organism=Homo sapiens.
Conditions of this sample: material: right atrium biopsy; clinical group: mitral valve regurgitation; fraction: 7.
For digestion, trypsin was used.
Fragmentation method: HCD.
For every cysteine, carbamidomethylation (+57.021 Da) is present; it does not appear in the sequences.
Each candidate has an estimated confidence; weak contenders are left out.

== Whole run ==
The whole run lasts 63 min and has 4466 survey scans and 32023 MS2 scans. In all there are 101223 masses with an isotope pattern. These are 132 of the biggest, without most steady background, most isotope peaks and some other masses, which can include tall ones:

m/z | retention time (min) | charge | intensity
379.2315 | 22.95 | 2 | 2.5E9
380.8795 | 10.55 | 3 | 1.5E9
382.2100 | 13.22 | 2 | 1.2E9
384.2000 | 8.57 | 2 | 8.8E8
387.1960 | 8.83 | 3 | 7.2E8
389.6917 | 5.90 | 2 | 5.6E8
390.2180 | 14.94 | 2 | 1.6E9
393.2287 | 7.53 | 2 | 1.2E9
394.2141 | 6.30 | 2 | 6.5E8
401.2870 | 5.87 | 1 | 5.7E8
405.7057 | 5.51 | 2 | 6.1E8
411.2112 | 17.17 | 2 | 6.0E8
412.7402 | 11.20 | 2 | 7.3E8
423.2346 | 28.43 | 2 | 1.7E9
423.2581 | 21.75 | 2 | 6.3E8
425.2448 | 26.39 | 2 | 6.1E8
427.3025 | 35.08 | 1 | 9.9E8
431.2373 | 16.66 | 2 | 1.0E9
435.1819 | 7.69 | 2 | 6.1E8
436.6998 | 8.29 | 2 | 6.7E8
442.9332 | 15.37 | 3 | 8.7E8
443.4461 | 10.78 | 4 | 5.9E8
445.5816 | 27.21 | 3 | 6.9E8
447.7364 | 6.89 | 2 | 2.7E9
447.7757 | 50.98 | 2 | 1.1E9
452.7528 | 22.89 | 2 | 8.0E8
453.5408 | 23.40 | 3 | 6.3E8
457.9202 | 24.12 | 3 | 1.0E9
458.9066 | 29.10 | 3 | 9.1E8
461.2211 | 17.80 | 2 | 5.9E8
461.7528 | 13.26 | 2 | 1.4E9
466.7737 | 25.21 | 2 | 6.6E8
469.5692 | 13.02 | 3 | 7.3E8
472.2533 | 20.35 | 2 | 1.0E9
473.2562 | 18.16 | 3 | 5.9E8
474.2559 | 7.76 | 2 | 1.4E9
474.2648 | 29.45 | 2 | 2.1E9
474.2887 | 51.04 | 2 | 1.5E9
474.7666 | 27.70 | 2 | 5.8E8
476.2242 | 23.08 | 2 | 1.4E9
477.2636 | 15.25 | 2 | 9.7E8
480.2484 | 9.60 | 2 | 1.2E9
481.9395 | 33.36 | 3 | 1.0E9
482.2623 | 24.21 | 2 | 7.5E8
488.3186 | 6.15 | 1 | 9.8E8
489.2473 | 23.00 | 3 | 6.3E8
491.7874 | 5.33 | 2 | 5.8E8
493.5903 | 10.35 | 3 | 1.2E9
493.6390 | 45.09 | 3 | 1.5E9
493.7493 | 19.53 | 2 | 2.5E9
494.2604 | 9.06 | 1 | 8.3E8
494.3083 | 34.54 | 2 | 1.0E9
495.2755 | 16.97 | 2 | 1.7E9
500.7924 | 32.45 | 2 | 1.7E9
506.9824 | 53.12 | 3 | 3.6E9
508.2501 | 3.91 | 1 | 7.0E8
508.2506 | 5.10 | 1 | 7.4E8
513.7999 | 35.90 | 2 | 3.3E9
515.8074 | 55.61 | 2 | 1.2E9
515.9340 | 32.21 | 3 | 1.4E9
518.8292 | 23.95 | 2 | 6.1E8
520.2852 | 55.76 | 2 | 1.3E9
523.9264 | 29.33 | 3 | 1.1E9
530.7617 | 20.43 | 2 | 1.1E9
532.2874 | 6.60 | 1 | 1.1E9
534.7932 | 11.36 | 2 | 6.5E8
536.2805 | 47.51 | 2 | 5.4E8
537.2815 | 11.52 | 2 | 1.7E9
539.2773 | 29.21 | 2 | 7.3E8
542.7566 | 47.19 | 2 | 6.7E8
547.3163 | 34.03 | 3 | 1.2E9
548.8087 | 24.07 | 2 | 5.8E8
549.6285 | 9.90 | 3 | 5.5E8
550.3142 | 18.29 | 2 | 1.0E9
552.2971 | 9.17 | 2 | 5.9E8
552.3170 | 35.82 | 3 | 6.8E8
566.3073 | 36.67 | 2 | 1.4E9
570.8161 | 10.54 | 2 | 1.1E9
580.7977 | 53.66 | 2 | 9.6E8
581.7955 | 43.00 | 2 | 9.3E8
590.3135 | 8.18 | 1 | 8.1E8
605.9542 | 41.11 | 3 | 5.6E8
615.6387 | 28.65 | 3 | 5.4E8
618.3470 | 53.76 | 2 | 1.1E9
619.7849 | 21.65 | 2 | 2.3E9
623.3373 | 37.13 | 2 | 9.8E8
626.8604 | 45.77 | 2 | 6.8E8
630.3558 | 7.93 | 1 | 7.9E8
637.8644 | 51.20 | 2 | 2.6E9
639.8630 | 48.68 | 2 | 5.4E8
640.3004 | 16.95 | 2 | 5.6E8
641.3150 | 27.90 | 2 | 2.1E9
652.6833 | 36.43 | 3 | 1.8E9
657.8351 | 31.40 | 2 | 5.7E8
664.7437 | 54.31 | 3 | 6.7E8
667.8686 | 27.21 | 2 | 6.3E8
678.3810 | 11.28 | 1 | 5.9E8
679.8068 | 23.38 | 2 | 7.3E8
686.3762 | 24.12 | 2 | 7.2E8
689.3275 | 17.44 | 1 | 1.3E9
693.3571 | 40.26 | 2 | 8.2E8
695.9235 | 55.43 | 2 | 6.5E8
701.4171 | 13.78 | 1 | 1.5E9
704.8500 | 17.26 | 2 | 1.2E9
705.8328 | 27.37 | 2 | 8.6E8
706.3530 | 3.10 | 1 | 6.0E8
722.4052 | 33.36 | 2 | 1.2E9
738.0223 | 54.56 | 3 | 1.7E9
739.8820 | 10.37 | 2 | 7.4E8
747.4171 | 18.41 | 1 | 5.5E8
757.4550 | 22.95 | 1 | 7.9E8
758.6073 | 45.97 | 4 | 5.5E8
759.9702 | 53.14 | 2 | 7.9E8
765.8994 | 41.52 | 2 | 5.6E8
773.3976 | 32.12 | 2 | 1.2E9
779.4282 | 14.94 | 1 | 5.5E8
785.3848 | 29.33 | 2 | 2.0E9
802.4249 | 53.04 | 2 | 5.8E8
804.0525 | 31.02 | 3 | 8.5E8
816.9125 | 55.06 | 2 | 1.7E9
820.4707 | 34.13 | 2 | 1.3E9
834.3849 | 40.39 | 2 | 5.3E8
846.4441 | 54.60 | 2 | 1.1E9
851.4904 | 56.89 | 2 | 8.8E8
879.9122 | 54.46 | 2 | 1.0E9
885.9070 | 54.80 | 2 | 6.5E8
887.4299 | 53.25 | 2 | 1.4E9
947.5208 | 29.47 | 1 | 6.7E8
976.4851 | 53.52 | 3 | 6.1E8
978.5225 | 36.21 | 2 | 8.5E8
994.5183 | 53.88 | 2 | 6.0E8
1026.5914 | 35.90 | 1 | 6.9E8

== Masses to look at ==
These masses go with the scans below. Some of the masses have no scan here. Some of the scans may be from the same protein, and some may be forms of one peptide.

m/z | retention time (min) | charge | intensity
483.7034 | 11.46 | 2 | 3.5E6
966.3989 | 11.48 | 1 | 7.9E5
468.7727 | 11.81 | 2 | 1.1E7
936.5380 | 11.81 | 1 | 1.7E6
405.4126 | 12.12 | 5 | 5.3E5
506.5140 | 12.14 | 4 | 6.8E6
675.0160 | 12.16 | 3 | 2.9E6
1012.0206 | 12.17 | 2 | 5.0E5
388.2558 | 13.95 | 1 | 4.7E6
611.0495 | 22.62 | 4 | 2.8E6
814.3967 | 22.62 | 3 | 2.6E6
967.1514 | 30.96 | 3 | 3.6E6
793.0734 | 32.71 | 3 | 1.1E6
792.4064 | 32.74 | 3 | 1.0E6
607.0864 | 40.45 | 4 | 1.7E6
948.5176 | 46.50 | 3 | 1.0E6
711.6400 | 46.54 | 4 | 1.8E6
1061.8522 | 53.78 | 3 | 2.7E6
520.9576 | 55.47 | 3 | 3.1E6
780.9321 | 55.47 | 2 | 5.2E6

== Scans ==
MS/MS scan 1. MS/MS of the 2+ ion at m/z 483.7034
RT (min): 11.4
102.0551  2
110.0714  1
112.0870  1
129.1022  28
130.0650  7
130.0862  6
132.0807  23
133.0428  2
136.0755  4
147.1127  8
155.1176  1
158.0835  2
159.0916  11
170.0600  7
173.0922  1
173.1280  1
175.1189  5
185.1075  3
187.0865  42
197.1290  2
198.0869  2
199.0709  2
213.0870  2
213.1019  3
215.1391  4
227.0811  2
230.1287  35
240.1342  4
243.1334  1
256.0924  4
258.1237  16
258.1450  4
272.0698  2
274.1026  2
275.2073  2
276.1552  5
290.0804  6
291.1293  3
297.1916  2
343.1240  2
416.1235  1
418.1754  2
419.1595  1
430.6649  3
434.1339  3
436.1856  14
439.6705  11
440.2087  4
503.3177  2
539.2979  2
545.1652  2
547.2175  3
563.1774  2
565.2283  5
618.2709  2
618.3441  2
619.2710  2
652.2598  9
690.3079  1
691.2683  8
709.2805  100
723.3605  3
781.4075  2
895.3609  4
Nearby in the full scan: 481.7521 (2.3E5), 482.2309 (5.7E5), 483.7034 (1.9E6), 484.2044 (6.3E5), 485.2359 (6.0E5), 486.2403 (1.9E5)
Peaks accounted for:
imm(E)	102.0551
y1-H2O	129.1022
y1-NH3	130.0862
imm(C(cam))	133.0428
y1	147.1127
imm(W)	159.0916
a2	230.1287
GSE-H2O internal	256.0924
b2	258.1237
y2-H2O	258.1450
EC-H2O internal	272.0698
GSE internal	274.1026
y2	276.1552
EC internal	290.0804
y3-H2O	418.1754
y3-NH3	419.1595
GSEC internal	434.1339
y3	436.1856
y7-NH3++	439.6705
y4-H2O	547.2175
y4	565.2283
y5	652.2598
y6-H2O	691.2683
y6	709.2805
y7	895.3609
Peptide call: AWGSECEK
Estimated confidence: very high
From: Latent-transforming growth factor beta-binding protein 2 (LTBP2, Q14767)

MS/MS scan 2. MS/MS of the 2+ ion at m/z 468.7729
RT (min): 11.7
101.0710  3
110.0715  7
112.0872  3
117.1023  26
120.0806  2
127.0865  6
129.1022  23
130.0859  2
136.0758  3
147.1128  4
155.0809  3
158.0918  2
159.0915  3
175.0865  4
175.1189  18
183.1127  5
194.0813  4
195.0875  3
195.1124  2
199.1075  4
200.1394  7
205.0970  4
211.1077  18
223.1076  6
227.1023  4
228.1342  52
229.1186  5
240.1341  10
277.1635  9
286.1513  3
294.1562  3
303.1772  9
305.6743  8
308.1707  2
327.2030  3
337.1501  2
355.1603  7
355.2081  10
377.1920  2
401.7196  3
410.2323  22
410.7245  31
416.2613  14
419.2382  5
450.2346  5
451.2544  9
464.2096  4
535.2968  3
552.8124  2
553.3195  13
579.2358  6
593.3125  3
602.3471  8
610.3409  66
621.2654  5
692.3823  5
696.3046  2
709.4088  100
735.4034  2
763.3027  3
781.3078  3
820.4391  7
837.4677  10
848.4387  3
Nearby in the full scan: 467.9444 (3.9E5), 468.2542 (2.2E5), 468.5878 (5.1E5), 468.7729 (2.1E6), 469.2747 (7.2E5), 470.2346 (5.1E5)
Peaks accounted for:
imm(Q)	101.0710
imm(H)	110.0715
imm(R-NH3)	112.0872
y1-NH3	158.0918
y1	175.1189
GH internal	195.0875
a2	200.1394
b2-NH3	211.1077
b2	228.1342
y4++	277.1635
y2-NH3	286.1513
VGH internal	294.1562
y2	303.1772
y5++	305.6743
GHL internal	308.1707
b3	327.2030
y6++	355.2081
y7-NH3++	410.7245
y3	416.2613
y7++	419.2382
y4	553.3195
y5-NH3	593.3125
y5	610.3409
y6-NH3	692.3823
y6	709.4088
y7-NH3	820.4391
y7	837.4677
Peptide call: VQVGHLQR
Estimated confidence: very high
From: Xin actin-binding repeat-containing protein 1 (XIRP1, Q702N8)

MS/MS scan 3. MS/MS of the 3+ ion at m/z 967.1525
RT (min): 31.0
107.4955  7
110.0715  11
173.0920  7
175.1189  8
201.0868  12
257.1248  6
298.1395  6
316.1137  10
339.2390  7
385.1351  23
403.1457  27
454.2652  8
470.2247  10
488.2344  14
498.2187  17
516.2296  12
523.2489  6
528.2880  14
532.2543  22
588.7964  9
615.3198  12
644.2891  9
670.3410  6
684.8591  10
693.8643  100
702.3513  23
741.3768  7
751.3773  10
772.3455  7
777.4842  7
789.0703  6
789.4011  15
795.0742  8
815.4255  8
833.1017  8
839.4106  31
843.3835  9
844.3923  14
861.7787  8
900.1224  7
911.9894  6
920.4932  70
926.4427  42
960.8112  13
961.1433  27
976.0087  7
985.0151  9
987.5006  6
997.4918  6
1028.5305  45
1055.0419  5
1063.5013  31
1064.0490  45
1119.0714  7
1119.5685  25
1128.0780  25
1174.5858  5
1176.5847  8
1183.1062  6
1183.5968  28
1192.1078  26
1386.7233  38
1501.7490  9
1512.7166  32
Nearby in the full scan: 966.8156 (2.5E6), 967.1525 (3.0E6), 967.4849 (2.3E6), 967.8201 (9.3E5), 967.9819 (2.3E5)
Peaks accounted for:
imm(H)	110.0715
a2	173.0920
y1	175.1189
b2	201.0868
QQ internal	257.1248
b3	316.1137
PLK internal	339.2390
b4-H2O	385.1351
b4	403.1457
PLKD internal	454.2652
a5	488.2344
b5-H2O	498.2187
b5	516.2296
y10-H2O++	523.2489
y5	528.2880
y10++	532.2543
y11++	588.7964
y6	615.3198
b6	644.2891
y13-H2O++	684.8591
y13++	693.8643
y7	702.3513
y14++	751.3773
b7	772.3455
y15++	815.4255
y8	839.4106
b8	843.3835
b8 isotope	844.3923
y24+++	861.7787
y25+++	900.1224
y17++	920.4932
y9	926.4427
p-H2O+++	960.8112
p-NH3+++	961.1433
y18-H2O++	976.0087
y18++	985.0151
y19++	1028.5305
y20-H2O++	1055.0419
y10	1063.5013
y20++	1064.0490
y21-H2O++	1119.0714
y21-NH3++	1119.5685
y21++	1128.0780
y11	1176.5847
y22-H2O++	1183.1062
y22-NH3++	1183.5968
y22++	1192.1078
y13	1386.7233
y14	1501.7490
b14	1512.7166
Peptide call: AEDSIQQASEPLKDPLLHSHSSPAGQR at M+1
Estimated confidence: very high
From: Xin actin-binding repeat-containing protein 1 (XIRP1, Q702N8)

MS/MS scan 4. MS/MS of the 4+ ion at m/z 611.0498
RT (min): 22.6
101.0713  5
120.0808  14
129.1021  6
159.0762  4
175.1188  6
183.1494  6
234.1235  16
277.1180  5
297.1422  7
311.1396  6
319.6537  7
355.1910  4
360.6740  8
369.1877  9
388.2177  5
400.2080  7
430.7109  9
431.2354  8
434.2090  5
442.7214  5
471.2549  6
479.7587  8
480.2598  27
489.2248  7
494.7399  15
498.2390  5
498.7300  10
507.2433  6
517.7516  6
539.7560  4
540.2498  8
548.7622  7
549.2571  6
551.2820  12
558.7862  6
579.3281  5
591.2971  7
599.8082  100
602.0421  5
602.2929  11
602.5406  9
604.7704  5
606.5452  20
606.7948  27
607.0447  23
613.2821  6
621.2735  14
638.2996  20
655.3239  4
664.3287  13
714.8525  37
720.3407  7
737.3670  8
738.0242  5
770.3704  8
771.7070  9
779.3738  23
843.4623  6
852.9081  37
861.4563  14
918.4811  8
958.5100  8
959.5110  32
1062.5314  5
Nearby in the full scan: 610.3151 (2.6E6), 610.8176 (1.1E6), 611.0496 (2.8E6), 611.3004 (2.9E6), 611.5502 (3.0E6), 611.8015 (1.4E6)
Peaks accounted for:
a1	101.0713
imm(F)	120.0808
AS internal	159.0762
y1	175.1188
FE internal	277.1180
b5-NH3++	311.1396
b5++	319.6537
b6-NH3++	360.6740
b6++	369.1877
y11+++	400.2080
y8++	430.7109
b7-NH3++	434.2090
b7++	442.7214
y4	489.2248
y9++	494.7399
b8-H2O++	498.2390
b8-NH3++	498.7300
b8++	507.2433
b9-H2O++	548.7622
b9-NH3++	549.2571
y10++	551.2820
y11-NH3++	591.2971
y11++	599.8082
p-H2O++++	606.5452
p-NH3++++	606.7948
p-NH3++++ isotope	607.0447
b10-H2O++	613.2821
b5-NH3	621.2735
b5	638.2996
y12-H2O++	655.3239
y12++	664.3287
y13++	714.8525
b6-NH3	720.3407
b6	737.3670
y19+++	738.0242
y14-H2O++	770.3704
y20+++	771.7070
y14++	779.3738
y15++	852.9081
Peptide call: QTDRHVFETEPLQASGRPCGR
Estimated confidence: very high
From: Xin actin-binding repeat-containing protein 1 (XIRP1, Q702N8)

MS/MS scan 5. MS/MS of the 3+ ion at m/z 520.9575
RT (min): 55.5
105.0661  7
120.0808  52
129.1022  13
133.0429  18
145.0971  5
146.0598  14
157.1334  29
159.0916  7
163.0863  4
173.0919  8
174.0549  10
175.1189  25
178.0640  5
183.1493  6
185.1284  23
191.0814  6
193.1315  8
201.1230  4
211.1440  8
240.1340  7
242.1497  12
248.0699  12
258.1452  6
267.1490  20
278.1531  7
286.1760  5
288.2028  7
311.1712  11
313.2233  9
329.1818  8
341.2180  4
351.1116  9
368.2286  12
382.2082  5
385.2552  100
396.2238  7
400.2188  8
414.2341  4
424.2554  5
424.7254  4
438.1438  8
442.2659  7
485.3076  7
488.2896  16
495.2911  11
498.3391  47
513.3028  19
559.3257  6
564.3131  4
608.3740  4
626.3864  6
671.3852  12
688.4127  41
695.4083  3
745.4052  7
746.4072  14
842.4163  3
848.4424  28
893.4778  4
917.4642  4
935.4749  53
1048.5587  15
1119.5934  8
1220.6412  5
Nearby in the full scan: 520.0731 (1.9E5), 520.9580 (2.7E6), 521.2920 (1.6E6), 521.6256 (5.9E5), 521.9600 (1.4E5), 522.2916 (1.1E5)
Peaks accounted for:
imm(C(cam))	133.0429
TA-CO internal	145.0971
a2	157.1334
imm(W)	159.0916
TA internal	173.0919
y1	175.1189
LP-CO internal	183.1493
b2	185.1284
y3++	193.1315
VT internal	201.1230
LP internal	211.1440
GVT-H2O internal	240.1340
b3	242.1497
SC internal	248.0699
GVT internal	258.1452
TAL internal	286.1760
y2	288.2028
a4	313.2233
AGVT internal	329.1818
b4	341.2180
CW(+3.99) internal	351.1116
y3-NH3	368.2286
y3	385.2552
b5-H2O	424.2554
y6++	424.7254
SCW(+3.99) internal	438.1438
b5	442.2659
a6	485.3076
b6-H2O	495.2911
y4	498.3391
b6	513.3028
b7-H2O	608.3740
b7	626.3864
y5-NH3	671.3852
y5	688.4127
b8-H2O	695.4083
y6	848.4424
y7-H2O	917.4642
y7	935.4749
y8	1048.5587
y9	1119.5934
y10	1220.6412
Peptide call: LAGVTALSCW(+3.99)LPLR
Estimated confidence: high
From: Acyl-protein thioesterase 1 (LYPLA1, O75608)

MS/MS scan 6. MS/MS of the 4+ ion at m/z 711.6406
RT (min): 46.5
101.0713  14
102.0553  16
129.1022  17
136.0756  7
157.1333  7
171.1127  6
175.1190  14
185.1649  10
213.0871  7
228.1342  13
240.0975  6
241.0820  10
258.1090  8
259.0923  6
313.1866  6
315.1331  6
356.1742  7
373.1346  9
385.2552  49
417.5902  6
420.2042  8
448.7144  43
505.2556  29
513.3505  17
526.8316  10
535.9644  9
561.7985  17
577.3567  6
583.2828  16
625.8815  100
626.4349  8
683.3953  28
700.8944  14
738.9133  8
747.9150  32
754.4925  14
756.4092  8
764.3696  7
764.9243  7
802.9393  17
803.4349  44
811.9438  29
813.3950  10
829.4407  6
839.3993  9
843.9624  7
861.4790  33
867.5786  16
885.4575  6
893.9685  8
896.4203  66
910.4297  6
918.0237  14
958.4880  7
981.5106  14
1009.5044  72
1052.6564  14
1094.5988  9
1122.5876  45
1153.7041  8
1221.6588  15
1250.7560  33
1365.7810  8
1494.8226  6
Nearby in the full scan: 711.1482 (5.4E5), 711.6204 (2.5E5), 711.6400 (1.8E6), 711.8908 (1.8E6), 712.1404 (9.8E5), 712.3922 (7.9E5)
Peaks accounted for:
imm(Q)	101.0713
imm(E)	102.0553
GL internal	171.1127
y1	175.1190
PD internal	213.0871
VQ internal	228.1342
QE-H2O internal	240.0975
QE internal	258.1090
b6++	356.1742
QED internal	373.1346
y3	385.2552
y11+++	417.5902
b7++	420.2042
b8++	448.7144
b9++	505.2556
y4	513.3505
y9++	526.8316
b10++	561.7985
y10++	577.3567
b5	583.2828
y11++	625.8815
y5	626.4349
y12++	683.3953
y13-H2O++	738.9133
y13++	747.9150
y6	754.4925
y14-H2O++	802.9393
y14-NH3++	803.4349
y14++	811.9438
b7	839.3993
y15++	861.4790
y7	867.5786
b8	896.4203
y16++	918.0237
a9	981.5106
b9	1009.5044
y9	1052.6564
a10	1094.5988
b10	1122.5876
y10	1153.7041
b11	1221.6588
y11	1250.7560
y12	1365.7810
y13	1494.8226
Peptide call: RPDVDQQGLLVQEDPTGQLQLKPLR
Estimated confidence: very high
From: Xin actin-binding repeat-containing protein 1 (XIRP1, Q702N8)

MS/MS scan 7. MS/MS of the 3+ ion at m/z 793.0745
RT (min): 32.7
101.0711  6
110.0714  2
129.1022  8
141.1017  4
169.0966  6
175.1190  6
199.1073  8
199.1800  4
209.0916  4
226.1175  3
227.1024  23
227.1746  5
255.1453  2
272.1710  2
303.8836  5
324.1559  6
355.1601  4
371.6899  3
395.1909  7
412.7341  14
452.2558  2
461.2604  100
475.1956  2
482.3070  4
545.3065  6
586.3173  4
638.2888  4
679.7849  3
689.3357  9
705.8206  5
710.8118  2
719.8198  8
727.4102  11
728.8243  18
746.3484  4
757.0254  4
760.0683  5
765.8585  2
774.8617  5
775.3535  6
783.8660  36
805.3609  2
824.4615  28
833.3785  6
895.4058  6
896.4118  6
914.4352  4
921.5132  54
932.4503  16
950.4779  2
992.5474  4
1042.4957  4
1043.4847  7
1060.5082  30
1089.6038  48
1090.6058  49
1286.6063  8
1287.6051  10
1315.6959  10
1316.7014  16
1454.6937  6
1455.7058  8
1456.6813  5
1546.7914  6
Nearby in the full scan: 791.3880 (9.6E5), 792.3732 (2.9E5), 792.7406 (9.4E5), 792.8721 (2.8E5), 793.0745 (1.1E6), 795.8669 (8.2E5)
Peaks accounted for:
imm(Q)	101.0711
PA-CO internal	141.1017
PA internal	169.0966
y1	175.1190
b2-H2O	226.1175
b2-NH3	227.1024
y2-NH3	255.1453
y2	272.1710
PEP internal	324.1559
QPE internal	355.1601
PEPA internal	395.1909
y8++	412.7341
y9-H2O++	452.2558
y9++	461.2604
QCSV internal	475.1956
y4	482.3070
y11++	545.3065
b5	586.3173
y7	727.4102
b6	746.3484
y8	824.4615
b7	833.3785
b8-H2O	914.4352
y9	921.5132
b8	932.4503
y18-H2O++	950.4779
y10	992.5474
b9-H2O	1042.4957
b9-NH3	1043.4847
b9	1060.5082
y11	1089.6038
y11 isotope	1090.6058
b11	1286.6063
b11 isotope	1287.6051
y13	1315.6959
y13 isotope	1316.7014
b13	1454.6937
b13 isotope	1455.7058
Peptide call: KDITQCSVQPEPAPPSASPLPR at M+2
Estimated confidence: very high
From: Xin actin-binding repeat-containing protein 1 (XIRP1, Q702N8)

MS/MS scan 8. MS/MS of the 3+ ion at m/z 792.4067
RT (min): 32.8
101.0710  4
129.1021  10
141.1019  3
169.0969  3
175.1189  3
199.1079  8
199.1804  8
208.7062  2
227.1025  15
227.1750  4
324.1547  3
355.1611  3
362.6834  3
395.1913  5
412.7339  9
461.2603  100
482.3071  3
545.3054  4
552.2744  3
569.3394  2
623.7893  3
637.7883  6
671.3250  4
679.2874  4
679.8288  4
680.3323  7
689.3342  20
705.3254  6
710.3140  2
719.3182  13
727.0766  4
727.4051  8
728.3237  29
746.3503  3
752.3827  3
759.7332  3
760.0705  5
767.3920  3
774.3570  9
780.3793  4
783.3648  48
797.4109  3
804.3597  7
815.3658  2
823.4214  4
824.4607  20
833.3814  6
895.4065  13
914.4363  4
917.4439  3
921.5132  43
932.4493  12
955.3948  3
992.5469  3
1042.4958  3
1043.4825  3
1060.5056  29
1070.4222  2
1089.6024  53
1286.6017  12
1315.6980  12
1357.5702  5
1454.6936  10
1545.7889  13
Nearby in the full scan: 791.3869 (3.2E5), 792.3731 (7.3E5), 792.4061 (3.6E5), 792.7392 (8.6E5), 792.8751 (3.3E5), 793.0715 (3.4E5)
Peaks accounted for:
imm(Q)	101.0710
PA-CO internal	141.1019
PA internal	169.0969
y1	175.1189
b2-NH3	227.1025
PEP internal	324.1547
QPE internal	355.1611
PEPA internal	395.1913
y8++	412.7339
y9++	461.2603
y4	482.3071
y11++	545.3054
y5	569.3394
y7	727.4051
b6	746.3503
b7-H2O	815.3658
y8	824.4607
b7	833.3814
b8-H2O	914.4363
y9	921.5132
b8	932.4493
y10	992.5469
b9-H2O	1042.4958
b9-NH3	1043.4825
b9	1060.5056
y11	1089.6024
b11	1286.6017
y13	1315.6980
b13	1454.6936
Peptide call: KDITQCSVQPEPAPPSASPLPR
Estimated confidence: very high
From: Xin actin-binding repeat-containing protein 1 (XIRP1, Q702N8)

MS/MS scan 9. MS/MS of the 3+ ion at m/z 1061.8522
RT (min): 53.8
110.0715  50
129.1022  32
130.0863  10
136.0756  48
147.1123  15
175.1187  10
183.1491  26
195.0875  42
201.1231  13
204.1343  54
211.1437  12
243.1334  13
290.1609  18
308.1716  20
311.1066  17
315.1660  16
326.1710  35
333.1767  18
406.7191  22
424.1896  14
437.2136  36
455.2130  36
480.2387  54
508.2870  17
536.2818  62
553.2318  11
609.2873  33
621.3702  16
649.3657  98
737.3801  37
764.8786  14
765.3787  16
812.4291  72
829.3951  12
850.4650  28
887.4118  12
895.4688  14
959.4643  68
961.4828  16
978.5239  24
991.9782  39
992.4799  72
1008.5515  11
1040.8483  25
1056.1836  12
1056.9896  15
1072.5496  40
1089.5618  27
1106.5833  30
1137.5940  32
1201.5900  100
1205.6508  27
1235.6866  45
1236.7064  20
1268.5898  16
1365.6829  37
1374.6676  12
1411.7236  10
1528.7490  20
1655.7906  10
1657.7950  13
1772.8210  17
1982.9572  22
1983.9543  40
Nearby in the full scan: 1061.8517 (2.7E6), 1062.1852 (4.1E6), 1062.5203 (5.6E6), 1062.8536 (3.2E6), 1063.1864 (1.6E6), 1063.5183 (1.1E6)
Peaks accounted for:
imm(H)	110.0715
y1-H2O	129.1022
y1-NH3	130.0863
imm(Y)	136.0756
y1	147.1123
PI-CO internal	183.1491
b2	195.0875
y2	204.1343
PI internal	211.1437
LE internal	243.1334
b3-H2O	290.1609
b3	308.1716
YM(+15.99) internal	311.1066
y3-H2O	315.1660
PID internal	326.1710
y3	333.1767
b7++	406.7191
IYM(+15.99) internal	424.1896
b4	437.2136
EPID internal	455.2130
a5	508.2870
b5	536.2818
YM(+15.99)IE internal	553.2318
y5	609.2873
a6	621.3702
b6	649.3657
y6	737.3801
y12++	764.8786
y12++ isotope	765.3787
b7	812.4291
y13++	829.3951
y7	850.4650
b8-CH4SO	895.4688
b8	959.4643
y8	978.5239
y16++	991.9782
y16++ isotope	992.4799
b9-CH4SO	1008.5515
p-NH3+++	1056.1836
b9	1072.5496
y9-NH3	1089.5618
y9	1106.5833
b10-CH4SO	1137.5940
b10	1201.5900
y10	1205.6508
y11	1365.6829
b12	1411.7236
y12	1528.7490
b14	1655.7906
y13	1657.7950
y14	1772.8210
y16	1982.9572
y16 isotope	1983.9543
Peptide call: HGLEVIYM(+15.99)IEPIDEYCVQQLKEFEGK
Estimated confidence: very high
From: Heat shock protein HSP 90-alpha (HSP90AA1, P07900)

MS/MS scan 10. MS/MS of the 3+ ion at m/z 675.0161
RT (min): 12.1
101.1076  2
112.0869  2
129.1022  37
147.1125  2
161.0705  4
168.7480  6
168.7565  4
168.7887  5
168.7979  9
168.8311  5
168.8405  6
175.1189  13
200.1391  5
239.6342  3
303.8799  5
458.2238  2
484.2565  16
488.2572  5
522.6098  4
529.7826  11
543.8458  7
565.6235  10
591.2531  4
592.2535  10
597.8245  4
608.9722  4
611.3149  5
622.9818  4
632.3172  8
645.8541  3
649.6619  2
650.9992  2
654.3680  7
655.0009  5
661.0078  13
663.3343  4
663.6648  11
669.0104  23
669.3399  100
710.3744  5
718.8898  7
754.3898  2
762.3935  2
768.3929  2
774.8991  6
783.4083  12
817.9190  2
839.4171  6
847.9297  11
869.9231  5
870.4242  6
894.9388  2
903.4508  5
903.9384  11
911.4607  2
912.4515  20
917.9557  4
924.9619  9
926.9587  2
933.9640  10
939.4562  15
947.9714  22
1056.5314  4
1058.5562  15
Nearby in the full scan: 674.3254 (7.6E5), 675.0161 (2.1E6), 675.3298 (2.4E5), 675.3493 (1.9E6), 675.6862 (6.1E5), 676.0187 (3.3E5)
Peaks accounted for:
a1	101.1076
imm(R-NH3)	112.0869
y1	175.1189
b2	200.1391
b4	458.2238
y8++	484.2565
y4	488.2572
y14+++	565.6235
y10++	597.8245
y16+++	632.3172
y11-NH3++	645.8541
y11++	654.3680
p-H2O+++	669.0104
p-NH3+++	669.3399
y12-NH3++	710.3744
y12++	718.8898
b13++	768.3929
y13-NH3++	774.8991
y13++	783.4083
y14-NH3++	839.4171
y14++	847.9297
y15-H2O++	903.4508
y15-NH3++	903.9384
y15++	912.4515
b16++	924.9619
y16-NH3++	939.4562
y16++	947.9714
b9	1056.5314
Peptide call: KAEEEELARPPREQGQR
Estimated confidence: very high
From: Latent-transforming growth factor beta-binding protein 2 (LTBP2, Q14767)

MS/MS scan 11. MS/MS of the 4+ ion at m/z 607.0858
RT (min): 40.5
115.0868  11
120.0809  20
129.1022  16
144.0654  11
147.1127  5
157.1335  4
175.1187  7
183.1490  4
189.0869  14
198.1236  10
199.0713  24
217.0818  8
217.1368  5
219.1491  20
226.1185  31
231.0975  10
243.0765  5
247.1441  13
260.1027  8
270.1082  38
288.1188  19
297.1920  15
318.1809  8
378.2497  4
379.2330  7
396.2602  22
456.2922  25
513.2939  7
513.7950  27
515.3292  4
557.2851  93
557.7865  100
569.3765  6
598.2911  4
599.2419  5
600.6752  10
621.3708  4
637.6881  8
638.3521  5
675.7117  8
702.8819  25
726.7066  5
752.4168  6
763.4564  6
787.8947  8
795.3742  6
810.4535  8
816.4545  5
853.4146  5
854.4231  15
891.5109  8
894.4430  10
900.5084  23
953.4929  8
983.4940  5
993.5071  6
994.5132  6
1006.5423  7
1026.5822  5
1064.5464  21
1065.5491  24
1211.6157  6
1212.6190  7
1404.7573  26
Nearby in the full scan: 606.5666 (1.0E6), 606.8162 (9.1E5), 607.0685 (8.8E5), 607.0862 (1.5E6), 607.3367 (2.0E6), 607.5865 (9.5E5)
Peaks accounted for:
y1	175.1187
a2	189.0869
b2-H2O	199.0713
b2	217.0818
b3-H2O	270.1082
b3	288.1188
PAK internal	297.1920
PAKV internal	396.2602
y4	456.2922
y5	569.3765
y17+++	600.6752
PQPAKV internal	621.3708
y19+++	675.7117
y13++	702.8819
y14++	752.4168
y7	763.4564
y8	891.5109
y17++	900.5084
y9	1006.5423
y13	1404.7573
Peptide call: DTAIPQPAKVPTTVDQGHIPLAR
Estimated confidence: very high
From: Xin actin-binding repeat-containing protein 1 (XIRP1, Q702N8)

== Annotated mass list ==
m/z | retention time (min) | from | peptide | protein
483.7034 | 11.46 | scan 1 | AWGSECEK | LTBP2
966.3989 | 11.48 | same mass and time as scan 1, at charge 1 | AWGSECEK | LTBP2
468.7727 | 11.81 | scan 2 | VQVGHLQR | XIRP1
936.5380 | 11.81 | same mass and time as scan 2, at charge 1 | VQVGHLQR | XIRP1
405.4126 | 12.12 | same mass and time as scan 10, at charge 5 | KAEEEELARPPREQGQR | LTBP2
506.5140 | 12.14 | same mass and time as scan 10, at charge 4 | KAEEEELARPPREQGQR | LTBP2
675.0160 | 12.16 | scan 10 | KAEEEELARPPREQGQR | LTBP2
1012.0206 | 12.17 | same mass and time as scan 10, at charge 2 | KAEEEELARPPREQGQR | LTBP2
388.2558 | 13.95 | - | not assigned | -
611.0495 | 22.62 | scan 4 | QTDRHVFETEPLQASGRPCGR | XIRP1
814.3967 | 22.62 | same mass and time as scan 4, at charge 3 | QTDRHVFETEPLQASGRPCGR | XIRP1
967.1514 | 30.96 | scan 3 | AEDSIQQASEPLKDPLLHSHSSPAGQR at M+1 | XIRP1
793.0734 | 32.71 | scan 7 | KDITQCSVQPEPAPPSASPLPR at M+2 | XIRP1
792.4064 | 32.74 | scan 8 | KDITQCSVQPEPAPPSASPLPR | XIRP1
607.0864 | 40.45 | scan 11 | DTAIPQPAKVPTTVDQGHIPLAR | XIRP1
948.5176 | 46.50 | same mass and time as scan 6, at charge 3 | RPDVDQQGLLVQEDPTGQLQLKPLR | XIRP1
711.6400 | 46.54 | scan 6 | RPDVDQQGLLVQEDPTGQLQLKPLR | XIRP1
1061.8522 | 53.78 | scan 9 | HGLEVIYM(+15.99)IEPIDEYCVQQLKEFEGK | HSP90AA1
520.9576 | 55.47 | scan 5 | LAGVTALSCW(+3.99)LPLR | LYPLA1
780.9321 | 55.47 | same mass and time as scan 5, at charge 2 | LAGVTALSCW(+3.99)LPLR | LYPLA1

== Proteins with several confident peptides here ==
- Scans 1 and 10: 2 peptides of Latent-transforming growth factor beta-binding protein 2 (LTBP2, Q14767). These scans cover residues 704-711 and 743-759 of its 1821 residues.
- Scans 2, 3, 4, 6, 7, 8 and 11: 6 peptides of Xin actin-binding repeat-containing protein 1 (XIRP1, Q702N8). These scans cover residues 397-404, 657-677, 837-861, 1276-1302, 1367-1389 and 1722-1743 of its 1843 residues.